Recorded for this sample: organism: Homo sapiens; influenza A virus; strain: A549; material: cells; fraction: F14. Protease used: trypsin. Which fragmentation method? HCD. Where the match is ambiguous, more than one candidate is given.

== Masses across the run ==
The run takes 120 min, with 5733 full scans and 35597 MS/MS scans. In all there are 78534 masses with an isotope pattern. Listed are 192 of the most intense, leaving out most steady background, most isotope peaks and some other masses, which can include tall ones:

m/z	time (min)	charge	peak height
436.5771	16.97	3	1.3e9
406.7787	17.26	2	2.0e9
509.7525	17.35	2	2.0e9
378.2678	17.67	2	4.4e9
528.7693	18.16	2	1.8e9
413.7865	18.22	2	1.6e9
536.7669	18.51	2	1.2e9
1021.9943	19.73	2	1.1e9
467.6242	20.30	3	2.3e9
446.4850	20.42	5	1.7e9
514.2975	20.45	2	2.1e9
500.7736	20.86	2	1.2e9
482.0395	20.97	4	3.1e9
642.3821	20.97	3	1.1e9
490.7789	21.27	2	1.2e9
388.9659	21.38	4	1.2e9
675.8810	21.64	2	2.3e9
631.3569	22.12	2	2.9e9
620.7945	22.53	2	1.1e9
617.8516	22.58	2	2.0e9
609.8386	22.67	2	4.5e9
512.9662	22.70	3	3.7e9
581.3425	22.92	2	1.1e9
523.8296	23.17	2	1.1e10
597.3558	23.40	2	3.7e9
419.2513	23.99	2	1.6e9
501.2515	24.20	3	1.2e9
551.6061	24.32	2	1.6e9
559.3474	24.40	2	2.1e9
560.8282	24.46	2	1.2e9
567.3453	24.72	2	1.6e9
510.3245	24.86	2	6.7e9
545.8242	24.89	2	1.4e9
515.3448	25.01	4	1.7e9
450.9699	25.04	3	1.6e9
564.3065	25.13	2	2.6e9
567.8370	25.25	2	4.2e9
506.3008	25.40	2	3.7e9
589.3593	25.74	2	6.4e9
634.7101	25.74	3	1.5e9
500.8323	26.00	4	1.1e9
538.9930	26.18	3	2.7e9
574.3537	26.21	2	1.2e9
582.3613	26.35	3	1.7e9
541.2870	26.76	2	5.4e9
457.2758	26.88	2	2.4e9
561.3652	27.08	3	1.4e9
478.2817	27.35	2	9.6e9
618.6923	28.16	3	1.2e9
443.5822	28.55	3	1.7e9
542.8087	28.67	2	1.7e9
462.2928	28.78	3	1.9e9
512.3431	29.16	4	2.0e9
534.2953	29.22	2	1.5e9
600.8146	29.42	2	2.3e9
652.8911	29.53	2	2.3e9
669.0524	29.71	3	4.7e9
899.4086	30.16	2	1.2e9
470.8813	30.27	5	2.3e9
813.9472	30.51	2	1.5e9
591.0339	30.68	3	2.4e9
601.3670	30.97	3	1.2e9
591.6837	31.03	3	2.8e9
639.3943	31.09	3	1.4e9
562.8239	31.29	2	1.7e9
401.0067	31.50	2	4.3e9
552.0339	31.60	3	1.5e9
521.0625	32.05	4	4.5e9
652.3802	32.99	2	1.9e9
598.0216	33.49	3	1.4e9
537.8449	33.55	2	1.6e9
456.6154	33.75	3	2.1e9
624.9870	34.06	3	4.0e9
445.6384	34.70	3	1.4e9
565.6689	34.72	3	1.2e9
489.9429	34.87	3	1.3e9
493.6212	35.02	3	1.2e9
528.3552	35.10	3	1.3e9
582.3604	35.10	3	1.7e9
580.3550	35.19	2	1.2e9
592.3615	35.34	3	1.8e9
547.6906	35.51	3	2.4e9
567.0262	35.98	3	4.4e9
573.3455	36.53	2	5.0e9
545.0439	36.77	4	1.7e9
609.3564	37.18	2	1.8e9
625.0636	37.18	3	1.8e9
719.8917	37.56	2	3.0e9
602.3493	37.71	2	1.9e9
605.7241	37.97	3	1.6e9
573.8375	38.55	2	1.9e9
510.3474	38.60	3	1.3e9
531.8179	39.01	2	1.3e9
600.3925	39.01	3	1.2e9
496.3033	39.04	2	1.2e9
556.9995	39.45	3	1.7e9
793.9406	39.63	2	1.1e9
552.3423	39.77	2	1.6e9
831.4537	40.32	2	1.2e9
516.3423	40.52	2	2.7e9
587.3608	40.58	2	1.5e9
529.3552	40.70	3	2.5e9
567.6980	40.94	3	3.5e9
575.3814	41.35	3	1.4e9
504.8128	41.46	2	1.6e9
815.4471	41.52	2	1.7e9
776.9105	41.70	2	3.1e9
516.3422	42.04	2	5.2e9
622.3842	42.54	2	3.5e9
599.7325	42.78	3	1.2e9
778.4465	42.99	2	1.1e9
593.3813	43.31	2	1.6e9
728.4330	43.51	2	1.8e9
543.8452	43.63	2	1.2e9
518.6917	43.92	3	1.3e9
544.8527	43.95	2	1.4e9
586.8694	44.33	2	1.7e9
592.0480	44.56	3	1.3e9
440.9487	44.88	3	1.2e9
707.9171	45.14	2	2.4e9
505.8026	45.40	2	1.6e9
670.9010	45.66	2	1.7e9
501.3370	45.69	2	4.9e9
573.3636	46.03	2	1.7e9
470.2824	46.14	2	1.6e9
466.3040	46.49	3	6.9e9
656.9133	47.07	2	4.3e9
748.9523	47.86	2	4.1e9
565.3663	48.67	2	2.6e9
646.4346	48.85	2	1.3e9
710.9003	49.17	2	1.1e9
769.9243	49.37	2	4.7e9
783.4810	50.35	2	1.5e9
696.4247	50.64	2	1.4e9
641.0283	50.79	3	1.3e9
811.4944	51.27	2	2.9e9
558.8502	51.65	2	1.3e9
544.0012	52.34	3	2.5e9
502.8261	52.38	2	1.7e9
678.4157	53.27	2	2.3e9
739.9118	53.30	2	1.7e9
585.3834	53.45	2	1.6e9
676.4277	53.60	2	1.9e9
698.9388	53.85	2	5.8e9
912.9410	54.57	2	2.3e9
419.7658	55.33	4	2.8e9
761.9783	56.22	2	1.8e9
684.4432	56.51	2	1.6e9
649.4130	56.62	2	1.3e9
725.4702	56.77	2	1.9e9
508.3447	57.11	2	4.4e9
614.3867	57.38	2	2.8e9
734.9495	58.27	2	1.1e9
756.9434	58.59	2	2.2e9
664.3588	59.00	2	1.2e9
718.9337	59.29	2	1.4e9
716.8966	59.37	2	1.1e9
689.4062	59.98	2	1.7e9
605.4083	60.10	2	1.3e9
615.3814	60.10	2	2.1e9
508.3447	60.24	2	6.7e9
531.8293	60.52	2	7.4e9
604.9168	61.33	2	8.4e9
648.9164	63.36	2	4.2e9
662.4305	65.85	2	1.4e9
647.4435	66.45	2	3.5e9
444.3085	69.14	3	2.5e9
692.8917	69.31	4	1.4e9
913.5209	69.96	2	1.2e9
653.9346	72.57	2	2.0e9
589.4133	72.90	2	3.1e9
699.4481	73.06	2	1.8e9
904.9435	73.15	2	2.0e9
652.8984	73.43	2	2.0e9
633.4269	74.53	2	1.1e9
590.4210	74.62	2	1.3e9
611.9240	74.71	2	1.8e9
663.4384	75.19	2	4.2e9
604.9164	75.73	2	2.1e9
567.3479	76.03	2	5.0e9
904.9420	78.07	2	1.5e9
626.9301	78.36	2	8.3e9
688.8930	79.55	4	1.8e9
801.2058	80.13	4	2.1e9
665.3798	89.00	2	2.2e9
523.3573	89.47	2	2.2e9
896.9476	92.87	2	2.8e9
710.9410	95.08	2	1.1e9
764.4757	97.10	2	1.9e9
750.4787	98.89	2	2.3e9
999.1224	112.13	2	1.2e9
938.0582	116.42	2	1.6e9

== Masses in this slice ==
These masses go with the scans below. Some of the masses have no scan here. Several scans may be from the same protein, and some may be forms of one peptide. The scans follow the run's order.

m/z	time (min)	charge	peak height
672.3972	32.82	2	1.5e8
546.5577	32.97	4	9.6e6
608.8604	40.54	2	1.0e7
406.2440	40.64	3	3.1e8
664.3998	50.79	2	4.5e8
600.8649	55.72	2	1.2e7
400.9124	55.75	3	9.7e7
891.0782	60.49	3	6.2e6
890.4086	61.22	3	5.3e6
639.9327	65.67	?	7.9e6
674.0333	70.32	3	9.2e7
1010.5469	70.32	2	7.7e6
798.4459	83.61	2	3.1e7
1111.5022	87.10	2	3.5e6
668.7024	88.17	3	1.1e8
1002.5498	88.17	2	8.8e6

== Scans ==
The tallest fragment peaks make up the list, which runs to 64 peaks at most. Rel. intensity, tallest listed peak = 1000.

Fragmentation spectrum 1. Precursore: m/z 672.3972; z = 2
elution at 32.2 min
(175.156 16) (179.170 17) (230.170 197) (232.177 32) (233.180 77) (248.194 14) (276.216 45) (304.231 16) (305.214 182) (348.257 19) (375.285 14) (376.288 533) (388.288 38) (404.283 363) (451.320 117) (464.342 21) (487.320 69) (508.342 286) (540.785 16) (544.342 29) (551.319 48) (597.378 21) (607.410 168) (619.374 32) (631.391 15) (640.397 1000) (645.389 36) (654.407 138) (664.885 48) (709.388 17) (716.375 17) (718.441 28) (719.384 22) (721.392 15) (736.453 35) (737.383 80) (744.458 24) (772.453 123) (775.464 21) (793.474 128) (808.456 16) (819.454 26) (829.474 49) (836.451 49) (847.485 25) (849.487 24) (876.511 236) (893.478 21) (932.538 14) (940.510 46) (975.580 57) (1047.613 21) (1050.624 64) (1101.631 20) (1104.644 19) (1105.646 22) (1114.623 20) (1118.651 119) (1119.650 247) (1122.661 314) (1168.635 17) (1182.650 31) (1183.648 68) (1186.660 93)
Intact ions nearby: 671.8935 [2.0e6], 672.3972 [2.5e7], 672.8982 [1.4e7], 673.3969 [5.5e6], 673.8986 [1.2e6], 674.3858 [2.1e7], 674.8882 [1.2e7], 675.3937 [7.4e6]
Best match: [TMTpro]-VM[Oxidation]GEVGK[TMTpro]
Reliability: 99%
Source protein: ATP-citrate synthase (ACLY, P53396)
Annotated peaks: 451.320 -> y(1) | 508.342 -> y(2) | 607.410 -> y(3) | 736.453 -> y(4) | 793.474 -> y(5) | 940.510 -> y(6) | 404.283 -> b(1) | 551.319 -> b(2) | 737.383 -> b(4) | 836.451 -> b(5) | 893.478 -> b(6) | 718.441 -> y(4)-H2O | 775.464 -> y(5)-H2O | 876.511 -> y(6)-CH4SO | 487.320 -> b(2)-CH4SO | 544.342 -> b(3)-CH4SO | 772.453 -> b(5)-CH4SO | 829.474 -> b(6)-CH4SO | 376.288 -> a(1) | 709.388 -> a(4) | 808.456 -> a(5) | 640.397 -> precursor-CH4SO++ | 305.214 -> cleaved tag

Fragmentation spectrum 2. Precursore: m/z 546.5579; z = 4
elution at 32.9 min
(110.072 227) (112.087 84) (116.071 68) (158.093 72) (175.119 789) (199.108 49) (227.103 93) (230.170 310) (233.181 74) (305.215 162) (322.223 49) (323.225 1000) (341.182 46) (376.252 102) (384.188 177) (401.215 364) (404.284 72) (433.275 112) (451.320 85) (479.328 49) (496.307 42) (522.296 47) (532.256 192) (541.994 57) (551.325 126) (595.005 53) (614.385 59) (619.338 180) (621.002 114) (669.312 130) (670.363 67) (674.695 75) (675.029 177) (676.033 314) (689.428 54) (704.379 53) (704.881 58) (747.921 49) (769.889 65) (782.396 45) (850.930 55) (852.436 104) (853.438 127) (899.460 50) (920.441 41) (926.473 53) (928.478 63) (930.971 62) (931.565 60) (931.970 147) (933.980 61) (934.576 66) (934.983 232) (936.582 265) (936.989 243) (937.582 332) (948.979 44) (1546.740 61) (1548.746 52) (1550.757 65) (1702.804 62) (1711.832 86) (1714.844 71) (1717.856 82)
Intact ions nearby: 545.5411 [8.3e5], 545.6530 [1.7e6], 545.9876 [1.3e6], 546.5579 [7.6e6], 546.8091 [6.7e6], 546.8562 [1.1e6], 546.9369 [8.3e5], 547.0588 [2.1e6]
Best match: no peptide assigned

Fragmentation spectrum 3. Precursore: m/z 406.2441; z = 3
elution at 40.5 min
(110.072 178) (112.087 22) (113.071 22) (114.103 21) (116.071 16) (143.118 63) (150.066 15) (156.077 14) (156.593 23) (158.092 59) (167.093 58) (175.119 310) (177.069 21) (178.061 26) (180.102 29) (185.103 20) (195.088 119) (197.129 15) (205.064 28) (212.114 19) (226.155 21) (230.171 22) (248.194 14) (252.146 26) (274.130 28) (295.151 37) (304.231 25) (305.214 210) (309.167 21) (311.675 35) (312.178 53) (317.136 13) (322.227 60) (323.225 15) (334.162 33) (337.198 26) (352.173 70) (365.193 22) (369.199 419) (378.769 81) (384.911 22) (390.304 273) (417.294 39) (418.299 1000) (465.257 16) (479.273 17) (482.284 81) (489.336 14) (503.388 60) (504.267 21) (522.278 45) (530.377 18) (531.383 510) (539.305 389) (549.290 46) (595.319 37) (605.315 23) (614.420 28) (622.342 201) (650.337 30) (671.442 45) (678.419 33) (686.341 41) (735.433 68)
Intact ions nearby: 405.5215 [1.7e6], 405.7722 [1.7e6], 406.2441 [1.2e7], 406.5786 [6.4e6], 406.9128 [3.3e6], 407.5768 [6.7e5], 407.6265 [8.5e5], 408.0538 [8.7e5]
Best match: [TMTpro]-LIM[Oxidation]GIGHR
Reliability: 99%
Source protein: ATP-citrate synthase (ACLY, P53396)
Annotated peaks: 175.119 -> y(1) | 312.178 -> y(2) | 156.593 -> y(2)++ | 369.199 -> y(3) | 185.103 -> y(3)++ | 482.284 -> y(4) | 539.305 -> y(5) | 686.341 -> y(6) | 418.299 -> b(1) | 531.383 -> b(2) | 678.419 -> b(3) | 735.433 -> b(4) | 158.092 -> y(1)-NH3 | 295.151 -> y(2)-NH3 | 352.173 -> y(3)-NH3 | 465.257 -> y(4)-NH3 | 522.278 -> y(5)-NH3 | 622.342 -> y(6)-CH4SO | 614.420 -> b(3)-CH4SO | 671.442 -> b(4)-CH4SO | 390.304 -> a(1) | 503.388 -> a(2) | 384.911 -> precursor-CH4SO+++ | 167.093 -> int. GH-CO | 177.069 -> int. M[Oxidation]G-CO | 195.088 -> int. GH | 205.064 -> int. M[Oxidation]G | 365.193 -> int. GIGH | 110.072 -> H immonium | 112.087 -> R-NH3 immonium | 305.214 -> cleaved tag

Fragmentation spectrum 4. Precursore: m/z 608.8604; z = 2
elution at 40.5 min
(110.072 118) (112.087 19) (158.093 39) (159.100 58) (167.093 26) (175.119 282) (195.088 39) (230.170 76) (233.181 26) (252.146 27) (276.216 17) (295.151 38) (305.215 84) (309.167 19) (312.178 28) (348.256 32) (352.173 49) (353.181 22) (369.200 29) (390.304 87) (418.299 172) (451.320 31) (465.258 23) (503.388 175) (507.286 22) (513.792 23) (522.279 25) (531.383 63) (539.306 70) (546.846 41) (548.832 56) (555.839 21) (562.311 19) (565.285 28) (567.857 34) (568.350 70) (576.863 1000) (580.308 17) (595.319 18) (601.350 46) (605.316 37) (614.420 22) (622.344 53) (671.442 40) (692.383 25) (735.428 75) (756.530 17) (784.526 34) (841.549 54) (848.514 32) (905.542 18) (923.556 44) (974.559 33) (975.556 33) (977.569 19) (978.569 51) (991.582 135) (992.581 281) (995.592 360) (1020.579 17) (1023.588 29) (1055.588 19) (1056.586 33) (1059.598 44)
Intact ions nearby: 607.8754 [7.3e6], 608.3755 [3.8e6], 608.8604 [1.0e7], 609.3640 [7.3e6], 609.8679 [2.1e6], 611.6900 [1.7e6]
Same neutral mass as scan 3, at another charge and at about the same time. Shared peaks include that scan's b(1), b(2), y(1), y(2), y(3) and y(5).
Best match: [TMTpro]-LIM[Oxidation]GIGHR
Reliability: 99%
Source protein: ATP-citrate synthase (ACLY, P53396)
Annotated peaks: 175.119 -> y(1) | 312.178 -> y(2) | 369.200 -> y(3) | 539.306 -> y(5) | 418.299 -> b(1) | 531.383 -> b(2) | 905.542 -> b(6) | 158.093 -> y(1)-NH3 | 295.151 -> y(2)-NH3 | 352.173 -> y(3)-NH3 | 465.258 -> y(4)-NH3 | 522.279 -> y(5)-NH3 | 622.344 -> y(6)-CH4SO | 735.428 -> y(7)-CH4SO | 614.420 -> b(3)-CH4SO | 671.442 -> b(4)-CH4SO | 784.526 -> b(5)-CH4SO | 841.549 -> b(6)-CH4SO | 390.304 -> a(1) | 503.388 -> a(2) | 576.863 -> precursor-CH4SO++ | 110.072 -> H immonium | 112.087 -> R-NH3 immonium | 305.215 -> cleaved tag

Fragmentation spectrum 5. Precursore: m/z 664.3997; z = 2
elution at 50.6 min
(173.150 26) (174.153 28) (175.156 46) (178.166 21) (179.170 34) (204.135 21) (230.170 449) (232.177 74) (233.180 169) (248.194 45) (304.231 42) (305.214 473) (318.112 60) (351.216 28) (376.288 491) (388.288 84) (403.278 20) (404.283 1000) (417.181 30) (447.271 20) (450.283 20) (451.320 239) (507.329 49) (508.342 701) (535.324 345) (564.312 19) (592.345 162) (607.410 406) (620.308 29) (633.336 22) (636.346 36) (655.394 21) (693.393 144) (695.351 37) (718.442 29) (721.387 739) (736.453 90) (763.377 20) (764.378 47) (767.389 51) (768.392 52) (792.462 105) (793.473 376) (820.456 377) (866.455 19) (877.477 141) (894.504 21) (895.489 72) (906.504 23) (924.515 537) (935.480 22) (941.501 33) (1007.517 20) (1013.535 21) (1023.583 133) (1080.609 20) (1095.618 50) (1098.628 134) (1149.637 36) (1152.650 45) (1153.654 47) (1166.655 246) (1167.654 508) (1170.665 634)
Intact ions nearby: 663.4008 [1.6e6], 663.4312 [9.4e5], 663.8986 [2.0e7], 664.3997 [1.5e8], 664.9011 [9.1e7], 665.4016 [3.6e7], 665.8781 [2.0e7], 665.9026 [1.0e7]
Relative to scan 1, this peptide measures about 15.99 Da lighter. The peaks in common include that scan's b(1), y(1), y(2), y(3), y(4) and y(5). Shifted by that mass: scan 1's b(2) to 535.324, b(4) to 721.387, b(5) to 820.456, b(6) to 877.477, y(6) to 924.515.
Best match: [TMTpro]-VMGEVGK[TMTpro]
Reliability: 99%
Source protein: ATP-citrate synthase (ACLY, P53396)
Annotated peaks: 451.320 -> y(1) | 508.342 -> y(2) | 607.410 -> y(3) | 736.453 -> y(4) | 793.473 -> y(5) | 924.515 -> y(6) | 404.283 -> b(1) | 535.324 -> b(2) | 592.345 -> b(3) | 721.387 -> b(4) | 820.456 -> b(5) | 877.477 -> b(6) | 718.442 -> y(4)-H2O | 906.504 -> y(6)-H2O | 376.288 -> a(1) | 507.329 -> a(2) | 693.393 -> a(4) | 792.462 -> a(5) | 655.394 -> precursor-H2O++ | 318.112 -> int. MGE | 417.181 -> int. MGEV | 305.214 -> cleaved tag

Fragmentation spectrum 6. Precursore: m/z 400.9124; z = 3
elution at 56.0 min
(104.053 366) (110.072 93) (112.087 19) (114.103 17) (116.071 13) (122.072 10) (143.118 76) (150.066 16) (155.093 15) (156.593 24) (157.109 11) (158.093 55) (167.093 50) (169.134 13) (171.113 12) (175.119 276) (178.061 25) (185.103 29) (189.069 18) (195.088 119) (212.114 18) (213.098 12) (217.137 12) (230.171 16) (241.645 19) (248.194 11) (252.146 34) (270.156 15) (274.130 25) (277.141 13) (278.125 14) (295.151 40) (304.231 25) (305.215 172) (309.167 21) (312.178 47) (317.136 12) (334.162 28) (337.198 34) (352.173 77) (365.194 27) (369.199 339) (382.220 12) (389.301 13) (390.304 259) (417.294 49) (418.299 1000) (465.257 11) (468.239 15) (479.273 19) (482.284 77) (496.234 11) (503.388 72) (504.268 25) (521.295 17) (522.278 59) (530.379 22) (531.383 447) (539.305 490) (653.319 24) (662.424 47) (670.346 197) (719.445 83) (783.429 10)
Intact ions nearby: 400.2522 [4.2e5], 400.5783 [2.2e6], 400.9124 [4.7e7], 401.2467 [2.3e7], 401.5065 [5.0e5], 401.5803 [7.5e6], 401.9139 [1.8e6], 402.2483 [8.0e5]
Relative to scan 4, this peptide measures about 15.99 Da lighter. Shared peaks include that scan's b(1), b(2), y(1), y(2), y(3) and y(5).
Best match: [TMTpro]-LIMGIGHR
Reliability: 99%
Source protein: ATP-citrate synthase (ACLY, P53396)
Annotated peaks: 175.119 -> y(1) | 312.178 -> y(2) | 156.593 -> y(2)++ | 369.199 -> y(3) | 185.103 -> y(3)++ | 482.284 -> y(4) | 241.645 -> y(4)++ | 539.305 -> y(5) | 270.156 -> y(5)++ | 670.346 -> y(6) | 783.429 -> y(7) | 418.299 -> b(1) | 531.383 -> b(2) | 662.424 -> b(3) | 719.445 -> b(4) | 157.109 -> y(1)-H2O | 158.093 -> y(1)-NH3 | 295.151 -> y(2)-NH3 | 352.173 -> y(3)-NH3 | 465.257 -> y(4)-NH3 | 522.278 -> y(5)-NH3 | 653.319 -> y(6)-NH3 | 390.304 -> a(1) | 503.388 -> a(2) | 143.118 -> int. GI-CO | 167.093 -> int. GH-CO | 171.113 -> int. GI | 189.069 -> int. MG | 195.088 -> int. GH | 365.194 -> int. GIGH | 104.053 -> M immonium | 110.072 -> H immonium | 112.087 -> R-NH3 immonium | 305.215 -> cleaved tag

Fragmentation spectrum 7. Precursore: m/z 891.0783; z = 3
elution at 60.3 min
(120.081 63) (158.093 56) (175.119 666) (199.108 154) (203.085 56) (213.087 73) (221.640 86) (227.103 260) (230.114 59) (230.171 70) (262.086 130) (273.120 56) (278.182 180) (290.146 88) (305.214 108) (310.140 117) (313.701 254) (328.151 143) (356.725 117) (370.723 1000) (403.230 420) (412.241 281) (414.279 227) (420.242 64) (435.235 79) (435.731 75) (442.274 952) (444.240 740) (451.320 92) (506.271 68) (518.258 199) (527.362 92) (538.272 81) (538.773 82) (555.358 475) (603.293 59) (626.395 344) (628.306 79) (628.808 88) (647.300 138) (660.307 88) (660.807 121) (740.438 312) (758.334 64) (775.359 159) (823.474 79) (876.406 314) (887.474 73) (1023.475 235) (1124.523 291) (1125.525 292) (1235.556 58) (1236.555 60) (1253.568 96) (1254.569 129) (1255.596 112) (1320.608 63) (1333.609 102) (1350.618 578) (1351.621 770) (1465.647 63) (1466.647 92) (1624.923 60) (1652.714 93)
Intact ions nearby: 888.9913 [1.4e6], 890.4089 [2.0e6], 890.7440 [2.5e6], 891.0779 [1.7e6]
Best match: [TMTpro]-HLANM[Oxidation]MGEDPETFTQEDIDR via the M+2 peak
Reliability: 99%
Source protein: Small ribosomal subunit protein uS9m (MRPS9, P82933)
Annotated peaks: 175.119 -> y(1) | 290.146 -> y(2) | 403.230 -> y(3) | 518.258 -> y(4) | 647.300 -> y(5) | 775.359 -> y(6) | 876.406 -> y(7) | 1023.475 -> y(8) | 1124.523 -> y(9) | 1253.568 -> y(10) | 1350.618 -> y(11) | 1465.647 -> y(12) | 442.274 -> b(1) | 221.640 -> b(1)++ | 555.358 -> b(2) | 278.182 -> b(2)++ | 626.395 -> b(3) | 313.701 -> b(3)++ | 740.438 -> b(4) | 370.723 -> b(4)++ | 887.474 -> b(5) | 444.240 -> b(5)++ | 538.272 -> b(7)++ | 660.307 -> b(9)++ | 158.093 -> y(1)-NH3 | 273.120 -> y(2)-NH3 | 758.334 -> y(6)-NH3 | 1235.556 -> y(10)-H2O | 823.474 -> b(5)-CH4SO | 435.235 -> b(5)-H2O++ | 435.731 -> b(5)-NH3++ | 414.279 -> a(1) | 527.362 -> a(2) | 199.108 -> int. PE-CO | 213.087 -> int. DP | 227.103 -> int. PE | 230.114 -> int. TQ | 262.086 -> int. NM[Oxidation] | 310.140 -> int. PET-H2O | 328.151 -> int. PET | 120.081 -> F immonium | 305.214 -> cleaved tag | 538.773 -> b(7)++ isotope | 660.807 -> b(9)++ isotope | 1125.525 -> y(9) isotope | 1236.555 -> y(10)-H2O isotope | 1254.569 -> y(10) isotope | 1351.621 -> y(11) isotope | 1466.647 -> y(12) isotope

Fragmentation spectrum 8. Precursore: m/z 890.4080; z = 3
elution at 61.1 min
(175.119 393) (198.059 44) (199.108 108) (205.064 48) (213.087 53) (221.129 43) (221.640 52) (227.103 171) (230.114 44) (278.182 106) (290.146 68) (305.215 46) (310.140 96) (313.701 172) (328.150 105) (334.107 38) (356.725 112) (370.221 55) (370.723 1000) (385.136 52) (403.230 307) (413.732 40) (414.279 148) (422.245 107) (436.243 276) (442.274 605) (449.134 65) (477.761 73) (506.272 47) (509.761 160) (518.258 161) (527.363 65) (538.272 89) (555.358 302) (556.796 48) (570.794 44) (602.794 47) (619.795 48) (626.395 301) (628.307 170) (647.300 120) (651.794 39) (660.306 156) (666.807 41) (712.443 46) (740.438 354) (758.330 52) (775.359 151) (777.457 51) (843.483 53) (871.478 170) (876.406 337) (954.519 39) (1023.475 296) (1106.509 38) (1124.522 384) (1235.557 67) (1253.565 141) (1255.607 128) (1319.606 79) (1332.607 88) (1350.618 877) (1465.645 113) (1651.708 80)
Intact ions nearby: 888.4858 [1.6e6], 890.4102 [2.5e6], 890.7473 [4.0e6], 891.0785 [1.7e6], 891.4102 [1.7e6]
Best match: [TMTpro]-HLANMM[Oxidation]GEDPETFTQEDIDR
Reliability: 99%
Source protein: Small ribosomal subunit protein uS9m (MRPS9, P82933)
Annotated peaks: 175.119 -> y(1) | 290.146 -> y(2) | 403.230 -> y(3) | 518.258 -> y(4) | 647.300 -> y(5) | 775.359 -> y(6) | 876.406 -> y(7) | 1023.475 -> y(8) | 1124.522 -> y(9) | 1253.565 -> y(10) | 1350.618 -> y(11) | 1465.645 -> y(12) | 1651.708 -> y(14) | 442.274 -> b(1) | 221.640 -> b(1)++ | 555.358 -> b(2) | 278.182 -> b(2)++ | 626.395 -> b(3) | 313.701 -> b(3)++ | 740.438 -> b(4) | 370.723 -> b(4)++ | 871.478 -> b(5) | 436.243 -> b(5)++ | 509.761 -> b(6)++ | 538.272 -> b(7)++ | 602.794 -> b(8)++ | 1319.606 -> b(9) | 660.306 -> b(9)++ | 758.330 -> y(6)-NH3 | 1106.509 -> y(9)-H2O | 1235.557 -> y(10)-H2O | 1332.607 -> y(11)-H2O | 666.807 -> y(11)-H2O++ | 954.519 -> b(6)-CH4SO | 1255.607 -> b(9)-CH4SO | 651.794 -> b(9)-NH3++ | 414.279 -> a(1) | 527.363 -> a(2) | 712.443 -> a(4) | 843.483 -> a(5) | 199.108 -> int. PE-CO | 205.064 -> int. M[Oxidation]G | 213.087 -> int. DP | 227.103 -> int. PE | 230.114 -> int. TQ | 310.140 -> int. PET-H2O | 328.150 -> int. PET | 334.107 -> int. M[Oxidation]GE | 449.134 -> int. M[Oxidation]GED | 305.215 -> cleaved tag

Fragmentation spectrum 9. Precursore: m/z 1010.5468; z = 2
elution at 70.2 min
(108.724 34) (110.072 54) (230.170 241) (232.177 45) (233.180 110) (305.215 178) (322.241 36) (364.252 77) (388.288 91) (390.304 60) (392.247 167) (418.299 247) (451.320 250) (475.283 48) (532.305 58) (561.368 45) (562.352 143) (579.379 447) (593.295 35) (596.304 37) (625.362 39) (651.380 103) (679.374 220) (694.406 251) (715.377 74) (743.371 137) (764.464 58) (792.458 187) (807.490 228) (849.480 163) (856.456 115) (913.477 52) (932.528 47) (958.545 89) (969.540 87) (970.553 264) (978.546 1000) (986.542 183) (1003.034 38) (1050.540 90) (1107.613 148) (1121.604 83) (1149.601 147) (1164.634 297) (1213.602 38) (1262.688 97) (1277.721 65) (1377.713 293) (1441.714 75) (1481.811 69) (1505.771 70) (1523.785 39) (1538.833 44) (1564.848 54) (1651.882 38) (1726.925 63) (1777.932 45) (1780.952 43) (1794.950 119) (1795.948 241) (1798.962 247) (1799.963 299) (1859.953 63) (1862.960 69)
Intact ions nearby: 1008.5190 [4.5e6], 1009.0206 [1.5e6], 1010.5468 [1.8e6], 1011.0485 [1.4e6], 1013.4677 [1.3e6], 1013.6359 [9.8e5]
Best match: [TMTpro]-SM[Oxidation]GFIGHYLDQK[TMTpro]
Reliability: 99%
Source protein: ATP-citrate synthase (ACLY, P53396)
Annotated peaks: 451.320 -> y(1) | 579.379 -> y(2) | 694.406 -> y(3) | 807.490 -> y(4) | 970.553 -> y(5) | 1107.613 -> y(6) | 1164.634 -> y(7) | 1277.721 -> y(8) | 1481.811 -> y(10) | 392.247 -> b(1) | 596.304 -> b(3) | 743.371 -> b(4) | 856.456 -> b(5) | 913.477 -> b(6) | 1050.540 -> b(7) | 1213.602 -> b(8) | 1441.714 -> b(10) | 561.368 -> y(2)-H2O | 562.352 -> y(2)-NH3 | 1564.848 -> y(11)-CH4SO | 475.283 -> b(2)-CH4SO | 532.305 -> b(3)-CH4SO | 679.374 -> b(4)-CH4SO | 792.458 -> b(5)-CH4SO | 849.480 -> b(6)-CH4SO | 986.542 -> b(7)-CH4SO | 1149.601 -> b(8)-CH4SO | 1262.688 -> b(9)-CH4SO | 1377.713 -> b(10)-CH4SO | 1505.771 -> b(11)-CH4SO | 364.252 -> a(1) | 715.377 -> a(4) | 978.546 -> precursor-CH4SO++ | 110.072 -> H immonium | 305.215 -> cleaved tag

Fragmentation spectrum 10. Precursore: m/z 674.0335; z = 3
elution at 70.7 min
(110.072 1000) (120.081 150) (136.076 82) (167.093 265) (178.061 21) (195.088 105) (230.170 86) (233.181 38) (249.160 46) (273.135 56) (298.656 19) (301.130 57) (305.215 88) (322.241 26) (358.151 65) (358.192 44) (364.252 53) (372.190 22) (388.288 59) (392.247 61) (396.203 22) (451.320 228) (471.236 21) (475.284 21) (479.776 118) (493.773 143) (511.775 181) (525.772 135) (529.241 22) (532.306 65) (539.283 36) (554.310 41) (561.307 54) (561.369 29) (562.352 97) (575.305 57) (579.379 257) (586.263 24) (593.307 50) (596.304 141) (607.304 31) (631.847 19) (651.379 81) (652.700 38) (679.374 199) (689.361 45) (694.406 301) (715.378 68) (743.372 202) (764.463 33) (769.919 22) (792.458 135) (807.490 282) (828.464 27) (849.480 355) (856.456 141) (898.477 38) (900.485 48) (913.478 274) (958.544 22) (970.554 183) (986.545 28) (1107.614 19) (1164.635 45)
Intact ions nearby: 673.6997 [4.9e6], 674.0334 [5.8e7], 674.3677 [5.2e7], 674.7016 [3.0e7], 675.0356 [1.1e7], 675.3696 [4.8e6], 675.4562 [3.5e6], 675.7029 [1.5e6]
The same neutral mass as scan 9, in a different charge state and at about the same time. The peaks in common include scan 9's b(6), y(1), y(2), y(3), y(4), y(5), y(6) and y(7).
Best match: [TMTpro]-SM[Oxidation]GFIGHYLDQK[TMTpro]
Reliability: 99%
Source protein: ATP-citrate synthase (ACLY, P53396)
Annotated peaks: 451.320 -> y(1) | 579.379 -> y(2) | 694.406 -> y(3) | 807.490 -> y(4) | 970.554 -> y(5) | 1107.614 -> y(6) | 554.310 -> y(6)++ | 1164.635 -> y(7) | 392.247 -> b(1) | 539.283 -> b(2) | 596.304 -> b(3) | 743.372 -> b(4) | 856.456 -> b(5) | 913.478 -> b(6) | 525.772 -> b(7)++ | 607.304 -> b(8)++ | 561.369 -> y(2)-H2O | 562.352 -> y(2)-NH3 | 475.284 -> b(2)-CH4SO | 532.306 -> b(3)-CH4SO | 679.374 -> b(4)-CH4SO | 792.458 -> b(5)-CH4SO | 849.480 -> b(6)-CH4SO | 986.545 -> b(7)-CH4SO | 364.252 -> a(1) | 715.378 -> a(4) | 828.464 -> a(5) | 652.700 -> precursor-CH4SO+++ | 167.093 -> int. GH-CO | 195.088 -> int. GH | 273.135 -> int. HY-CO | 301.130 -> int. HY | 358.151 -> int. GHY | 471.236 -> int. IGHY | 529.241 -> int. HYLD | 110.072 -> H immonium | 120.081 -> F immonium | 136.076 -> Y immonium | 305.215 -> cleaved tag

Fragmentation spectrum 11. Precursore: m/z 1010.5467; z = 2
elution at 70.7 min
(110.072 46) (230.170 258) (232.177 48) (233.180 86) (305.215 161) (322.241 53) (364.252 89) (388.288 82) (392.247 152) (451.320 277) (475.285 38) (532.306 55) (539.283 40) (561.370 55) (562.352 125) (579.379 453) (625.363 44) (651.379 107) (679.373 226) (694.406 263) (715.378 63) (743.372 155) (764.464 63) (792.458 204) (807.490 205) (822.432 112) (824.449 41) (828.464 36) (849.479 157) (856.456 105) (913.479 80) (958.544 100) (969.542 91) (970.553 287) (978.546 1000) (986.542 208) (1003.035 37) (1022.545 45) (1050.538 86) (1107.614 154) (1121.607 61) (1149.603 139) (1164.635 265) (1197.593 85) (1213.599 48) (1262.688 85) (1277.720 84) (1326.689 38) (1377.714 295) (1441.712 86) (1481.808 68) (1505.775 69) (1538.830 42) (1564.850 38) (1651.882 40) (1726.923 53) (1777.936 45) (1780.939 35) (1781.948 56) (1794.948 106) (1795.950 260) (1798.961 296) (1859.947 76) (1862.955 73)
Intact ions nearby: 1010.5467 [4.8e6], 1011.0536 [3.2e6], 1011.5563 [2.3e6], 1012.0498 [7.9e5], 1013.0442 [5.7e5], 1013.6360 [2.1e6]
The same neutral mass as scan 10, at another charge and at about the same time. Shared peaks include that scan's b(6), y(1), y(2), y(3), y(4), y(5), y(6) and y(7).
Best match: [TMTpro]-SM[Oxidation]GFIGHYLDQK[TMTpro]
Reliability: 99%
Source protein: ATP-citrate synthase (ACLY, P53396)
Annotated peaks: 451.320 -> y(1) | 579.379 -> y(2) | 694.406 -> y(3) | 807.490 -> y(4) | 970.553 -> y(5) | 1107.614 -> y(6) | 1164.635 -> y(7) | 1277.720 -> y(8) | 1481.808 -> y(10) | 392.247 -> b(1) | 539.283 -> b(2) | 743.372 -> b(4) | 856.456 -> b(5) | 913.479 -> b(6) | 1050.538 -> b(7) | 1213.599 -> b(8) | 1326.689 -> b(9) | 1441.712 -> b(10) | 561.370 -> y(2)-H2O | 562.352 -> y(2)-NH3 | 1564.850 -> y(11)-CH4SO | 475.285 -> b(2)-CH4SO | 532.306 -> b(3)-CH4SO | 679.373 -> b(4)-CH4SO | 792.458 -> b(5)-CH4SO | 849.479 -> b(6)-CH4SO | 986.542 -> b(7)-CH4SO | 1149.603 -> b(8)-CH4SO | 1262.688 -> b(9)-CH4SO | 1377.714 -> b(10)-CH4SO | 1505.775 -> b(11)-CH4SO | 364.252 -> a(1) | 715.378 -> a(4) | 828.464 -> a(5) | 1022.545 -> a(7) | 978.546 -> precursor-CH4SO++ | 110.072 -> H immonium | 305.215 -> cleaved tag

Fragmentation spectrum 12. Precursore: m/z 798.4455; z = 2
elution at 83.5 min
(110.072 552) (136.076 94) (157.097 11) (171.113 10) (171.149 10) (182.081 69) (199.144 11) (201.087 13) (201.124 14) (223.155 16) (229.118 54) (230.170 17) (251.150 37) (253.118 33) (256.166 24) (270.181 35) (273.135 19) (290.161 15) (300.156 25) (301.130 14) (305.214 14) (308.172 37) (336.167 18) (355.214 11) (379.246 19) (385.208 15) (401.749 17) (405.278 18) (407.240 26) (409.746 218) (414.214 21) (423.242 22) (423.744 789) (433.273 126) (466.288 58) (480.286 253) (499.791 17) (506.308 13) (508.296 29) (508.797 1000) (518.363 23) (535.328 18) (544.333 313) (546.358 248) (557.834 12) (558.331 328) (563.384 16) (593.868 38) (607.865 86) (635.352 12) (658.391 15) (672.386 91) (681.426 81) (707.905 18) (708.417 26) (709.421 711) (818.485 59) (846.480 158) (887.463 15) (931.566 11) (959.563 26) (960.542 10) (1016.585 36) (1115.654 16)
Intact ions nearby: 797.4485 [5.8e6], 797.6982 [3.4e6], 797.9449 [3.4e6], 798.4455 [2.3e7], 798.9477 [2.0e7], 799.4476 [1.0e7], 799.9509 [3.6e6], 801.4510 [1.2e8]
Best match: unidentified

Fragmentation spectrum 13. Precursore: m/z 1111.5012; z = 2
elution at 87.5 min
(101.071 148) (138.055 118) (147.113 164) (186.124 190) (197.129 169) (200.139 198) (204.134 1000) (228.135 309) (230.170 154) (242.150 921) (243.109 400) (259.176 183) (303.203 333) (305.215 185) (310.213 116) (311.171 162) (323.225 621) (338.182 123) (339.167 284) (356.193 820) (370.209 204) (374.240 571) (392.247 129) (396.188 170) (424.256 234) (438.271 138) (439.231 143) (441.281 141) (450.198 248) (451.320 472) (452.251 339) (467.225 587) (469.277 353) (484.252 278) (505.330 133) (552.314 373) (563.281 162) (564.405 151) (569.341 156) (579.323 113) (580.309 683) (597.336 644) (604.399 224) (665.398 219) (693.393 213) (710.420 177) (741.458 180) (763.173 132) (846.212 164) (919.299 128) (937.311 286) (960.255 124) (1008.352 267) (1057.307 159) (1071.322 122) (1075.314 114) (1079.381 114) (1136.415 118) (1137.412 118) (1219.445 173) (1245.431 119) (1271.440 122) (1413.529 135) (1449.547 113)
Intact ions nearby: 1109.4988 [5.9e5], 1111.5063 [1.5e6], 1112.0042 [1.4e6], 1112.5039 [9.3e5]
Best match: unidentified

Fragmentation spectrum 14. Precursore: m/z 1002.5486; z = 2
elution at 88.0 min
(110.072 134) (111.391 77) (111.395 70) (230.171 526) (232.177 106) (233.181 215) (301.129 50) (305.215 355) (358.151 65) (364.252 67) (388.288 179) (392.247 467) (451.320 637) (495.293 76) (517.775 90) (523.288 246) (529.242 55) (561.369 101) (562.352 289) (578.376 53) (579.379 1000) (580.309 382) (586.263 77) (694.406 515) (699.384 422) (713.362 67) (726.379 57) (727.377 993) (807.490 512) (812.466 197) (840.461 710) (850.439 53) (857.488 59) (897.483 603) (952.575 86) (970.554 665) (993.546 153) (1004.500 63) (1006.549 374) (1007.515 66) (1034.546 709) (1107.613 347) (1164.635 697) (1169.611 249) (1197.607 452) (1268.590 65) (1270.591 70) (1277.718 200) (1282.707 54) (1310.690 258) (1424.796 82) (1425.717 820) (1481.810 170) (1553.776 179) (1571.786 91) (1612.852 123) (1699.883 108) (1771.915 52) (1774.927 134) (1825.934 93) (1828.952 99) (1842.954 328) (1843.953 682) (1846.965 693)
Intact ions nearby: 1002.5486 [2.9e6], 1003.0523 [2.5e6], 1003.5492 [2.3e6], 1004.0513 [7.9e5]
Relative to scan 10, this peptide measures about 16.00 Da lighter. The peaks in common include scan 10's b(1), y(1), y(2), y(3), y(4), y(5), y(6) and y(7). Shifted by that mass: scan 10's b(2) to 523.288, b(3) to 580.309, b(4) to 727.377, b(5) to 840.461, b(6) to 897.483.
Best match: [TMTpro]-SMGFIGHYLDQK[TMTpro]
Reliability: 99%
Source protein: ATP-citrate synthase (ACLY, P53396)
Annotated peaks: 451.320 -> y(1) | 579.379 -> y(2) | 694.406 -> y(3) | 807.490 -> y(4) | 970.554 -> y(5) | 1107.613 -> y(6) | 1164.635 -> y(7) | 1277.718 -> y(8) | 1424.796 -> y(9) | 1481.810 -> y(10) | 1612.852 -> y(11) | 392.247 -> b(1) | 523.288 -> b(2) | 580.309 -> b(3) | 727.377 -> b(4) | 840.461 -> b(5) | 897.483 -> b(6) | 1034.546 -> b(7) | 517.775 -> b(7)++ | 1197.607 -> b(8) | 1310.690 -> b(9) | 1425.717 -> b(10) | 713.362 -> b(10)++ | 1553.776 -> b(11) | 561.369 -> y(2)-H2O | 562.352 -> y(2)-NH3 | 364.252 -> a(1) | 495.293 -> a(2) | 699.384 -> a(4) | 812.466 -> a(5) | 1006.549 -> a(7) | 1169.611 -> a(8) | 993.546 -> precursor-H2O++ | 301.129 -> int. HY | 358.151 -> int. GHY | 529.242 -> int. HYLD | 110.072 -> H immonium | 305.215 -> cleaved tag

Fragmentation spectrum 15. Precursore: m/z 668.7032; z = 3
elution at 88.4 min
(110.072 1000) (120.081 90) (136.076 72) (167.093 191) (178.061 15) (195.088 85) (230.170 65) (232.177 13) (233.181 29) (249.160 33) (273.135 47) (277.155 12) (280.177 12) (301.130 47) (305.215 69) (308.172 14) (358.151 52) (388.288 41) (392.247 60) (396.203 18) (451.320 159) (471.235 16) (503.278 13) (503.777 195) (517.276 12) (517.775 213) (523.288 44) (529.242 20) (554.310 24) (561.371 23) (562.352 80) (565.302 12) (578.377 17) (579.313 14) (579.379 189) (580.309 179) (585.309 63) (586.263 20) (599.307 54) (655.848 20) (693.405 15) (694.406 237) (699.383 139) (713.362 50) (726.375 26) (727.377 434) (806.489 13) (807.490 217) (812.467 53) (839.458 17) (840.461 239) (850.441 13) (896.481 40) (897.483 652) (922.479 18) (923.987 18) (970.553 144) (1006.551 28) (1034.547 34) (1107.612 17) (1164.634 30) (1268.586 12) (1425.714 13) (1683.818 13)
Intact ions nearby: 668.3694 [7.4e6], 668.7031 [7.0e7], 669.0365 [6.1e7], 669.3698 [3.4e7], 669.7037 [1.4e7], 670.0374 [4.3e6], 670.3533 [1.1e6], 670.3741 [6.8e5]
Same neutral mass as scan 14, at another charge and at about the same time. The peaks in common include that scan's b(10)++, y(1), y(2), y(3), y(4), y(5), y(6) and y(7).
Best match: [TMTpro]-SMGFIGHYLDQK[TMTpro]
Reliability: 99%
Source protein: ATP-citrate synthase (ACLY, P53396)
Annotated peaks: 451.320 -> y(1) | 579.379 -> y(2) | 694.406 -> y(3) | 807.490 -> y(4) | 970.553 -> y(5) | 1107.612 -> y(6) | 554.310 -> y(6)++ | 1164.634 -> y(7) | 392.247 -> b(1) | 523.288 -> b(2) | 580.309 -> b(3) | 727.377 -> b(4) | 840.461 -> b(5) | 897.483 -> b(6) | 1034.547 -> b(7) | 517.775 -> b(7)++ | 599.307 -> b(8)++ | 655.848 -> b(9)++ | 1425.714 -> b(10) | 713.362 -> b(10)++ | 561.371 -> y(2)-H2O | 562.352 -> y(2)-NH3 | 699.383 -> a(4) | 812.467 -> a(5) | 1006.551 -> a(7) | 167.093 -> int. GH-CO | 195.088 -> int. GH | 249.160 -> int. YL-CO | 273.135 -> int. HY-CO | 277.155 -> int. YL | 301.130 -> int. HY | 308.172 -> int. IGH | 358.151 -> int. GHY | 471.235 -> int. IGHY | 529.242 -> int. HYLD | 110.072 -> H immonium | 120.081 -> F immonium | 136.076 -> Y immonium | 305.215 -> cleaved tag

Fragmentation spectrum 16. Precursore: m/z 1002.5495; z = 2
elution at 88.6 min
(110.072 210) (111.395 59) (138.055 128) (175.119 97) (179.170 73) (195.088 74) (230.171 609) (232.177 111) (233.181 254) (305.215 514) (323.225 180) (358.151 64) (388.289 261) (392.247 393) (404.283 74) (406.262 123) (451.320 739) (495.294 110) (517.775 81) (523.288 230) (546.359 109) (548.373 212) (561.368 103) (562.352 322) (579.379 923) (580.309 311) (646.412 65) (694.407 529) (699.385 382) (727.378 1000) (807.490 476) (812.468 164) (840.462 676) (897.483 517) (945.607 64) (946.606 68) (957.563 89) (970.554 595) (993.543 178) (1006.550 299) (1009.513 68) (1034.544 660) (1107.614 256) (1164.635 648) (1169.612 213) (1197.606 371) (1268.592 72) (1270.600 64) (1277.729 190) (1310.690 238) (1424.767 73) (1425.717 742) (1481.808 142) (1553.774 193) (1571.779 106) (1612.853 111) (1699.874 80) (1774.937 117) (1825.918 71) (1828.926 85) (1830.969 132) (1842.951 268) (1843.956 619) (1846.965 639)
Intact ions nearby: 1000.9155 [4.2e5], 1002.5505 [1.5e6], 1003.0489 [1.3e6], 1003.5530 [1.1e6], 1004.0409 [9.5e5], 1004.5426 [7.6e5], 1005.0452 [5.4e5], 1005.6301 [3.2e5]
The same precursor as scan 14. Shared peaks include that scan's y(3), y(4), y(5), y(6), y(7), y(8), y(10) and y(11).
Best match: [TMTpro]-SMGFIGHYLDQK[TMTpro]
Reliability: 99%
Source protein: ATP-citrate synthase (ACLY, P53396)
Annotated peaks: 451.320 -> y(1) | 579.379 -> y(2) | 694.407 -> y(3) | 807.490 -> y(4) | 970.554 -> y(5) | 1107.614 -> y(6) | 1164.635 -> y(7) | 1277.729 -> y(8) | 1481.808 -> y(10) | 1612.853 -> y(11) | 392.247 -> b(1) | 523.288 -> b(2) | 580.309 -> b(3) | 727.378 -> b(4) | 840.462 -> b(5) | 897.483 -> b(6) | 1034.544 -> b(7) | 517.775 -> b(7)++ | 1197.606 -> b(8) | 1310.690 -> b(9) | 1425.717 -> b(10) | 1553.774 -> b(11) | 561.368 -> y(2)-H2O | 562.352 -> y(2)-NH3 | 495.294 -> a(2) | 699.385 -> a(4) | 812.468 -> a(5) | 1006.550 -> a(7) | 1169.612 -> a(8) | 993.543 -> precursor-H2O++ | 195.088 -> int. GH | 358.151 -> int. GHY | 110.072 -> H immonium | 305.215 -> cleaved tag

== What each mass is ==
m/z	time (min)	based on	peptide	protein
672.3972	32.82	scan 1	[TMTpro]-VM[Oxidation]GEVGK[TMTpro]	ACLY
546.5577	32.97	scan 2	unassigned	-
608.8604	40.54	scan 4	[TMTpro]-LIM[Oxidation]GIGHR	ACLY
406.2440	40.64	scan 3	[TMTpro]-LIM[Oxidation]GIGHR	ACLY
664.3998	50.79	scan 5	[TMTpro]-VMGEVGK[TMTpro]	ACLY
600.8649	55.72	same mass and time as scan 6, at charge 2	[TMTpro]-LIMGIGHR	ACLY
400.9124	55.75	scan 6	[TMTpro]-LIMGIGHR	ACLY
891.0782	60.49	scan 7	[TMTpro]-HLANM[Oxidation]MGEDPETFTQEDIDR via the M+2 peak	MRPS9
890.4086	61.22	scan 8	[TMTpro]-HLANMM[Oxidation]GEDPETFTQEDIDR	MRPS9
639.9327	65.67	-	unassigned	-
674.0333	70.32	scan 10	[TMTpro]-SM[Oxidation]GFIGHYLDQK[TMTpro]	ACLY
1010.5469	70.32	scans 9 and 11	[TMTpro]-SM[Oxidation]GFIGHYLDQK[TMTpro]	ACLY
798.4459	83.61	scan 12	unassigned	-
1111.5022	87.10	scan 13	unassigned	-
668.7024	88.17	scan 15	[TMTpro]-SMGFIGHYLDQK[TMTpro]	ACLY
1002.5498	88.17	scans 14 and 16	[TMTpro]-SMGFIGHYLDQK[TMTpro]	ACLY

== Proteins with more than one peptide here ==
- Scans 1, 3, 4, 5, 6, 9, 10, 11, 14, 15 and 16: 3 peptides of ATP-citrate synthase (ACLY, P53396). These scans cover residues 390-396, 969-976 and 1066-1077 of its 1101 residues.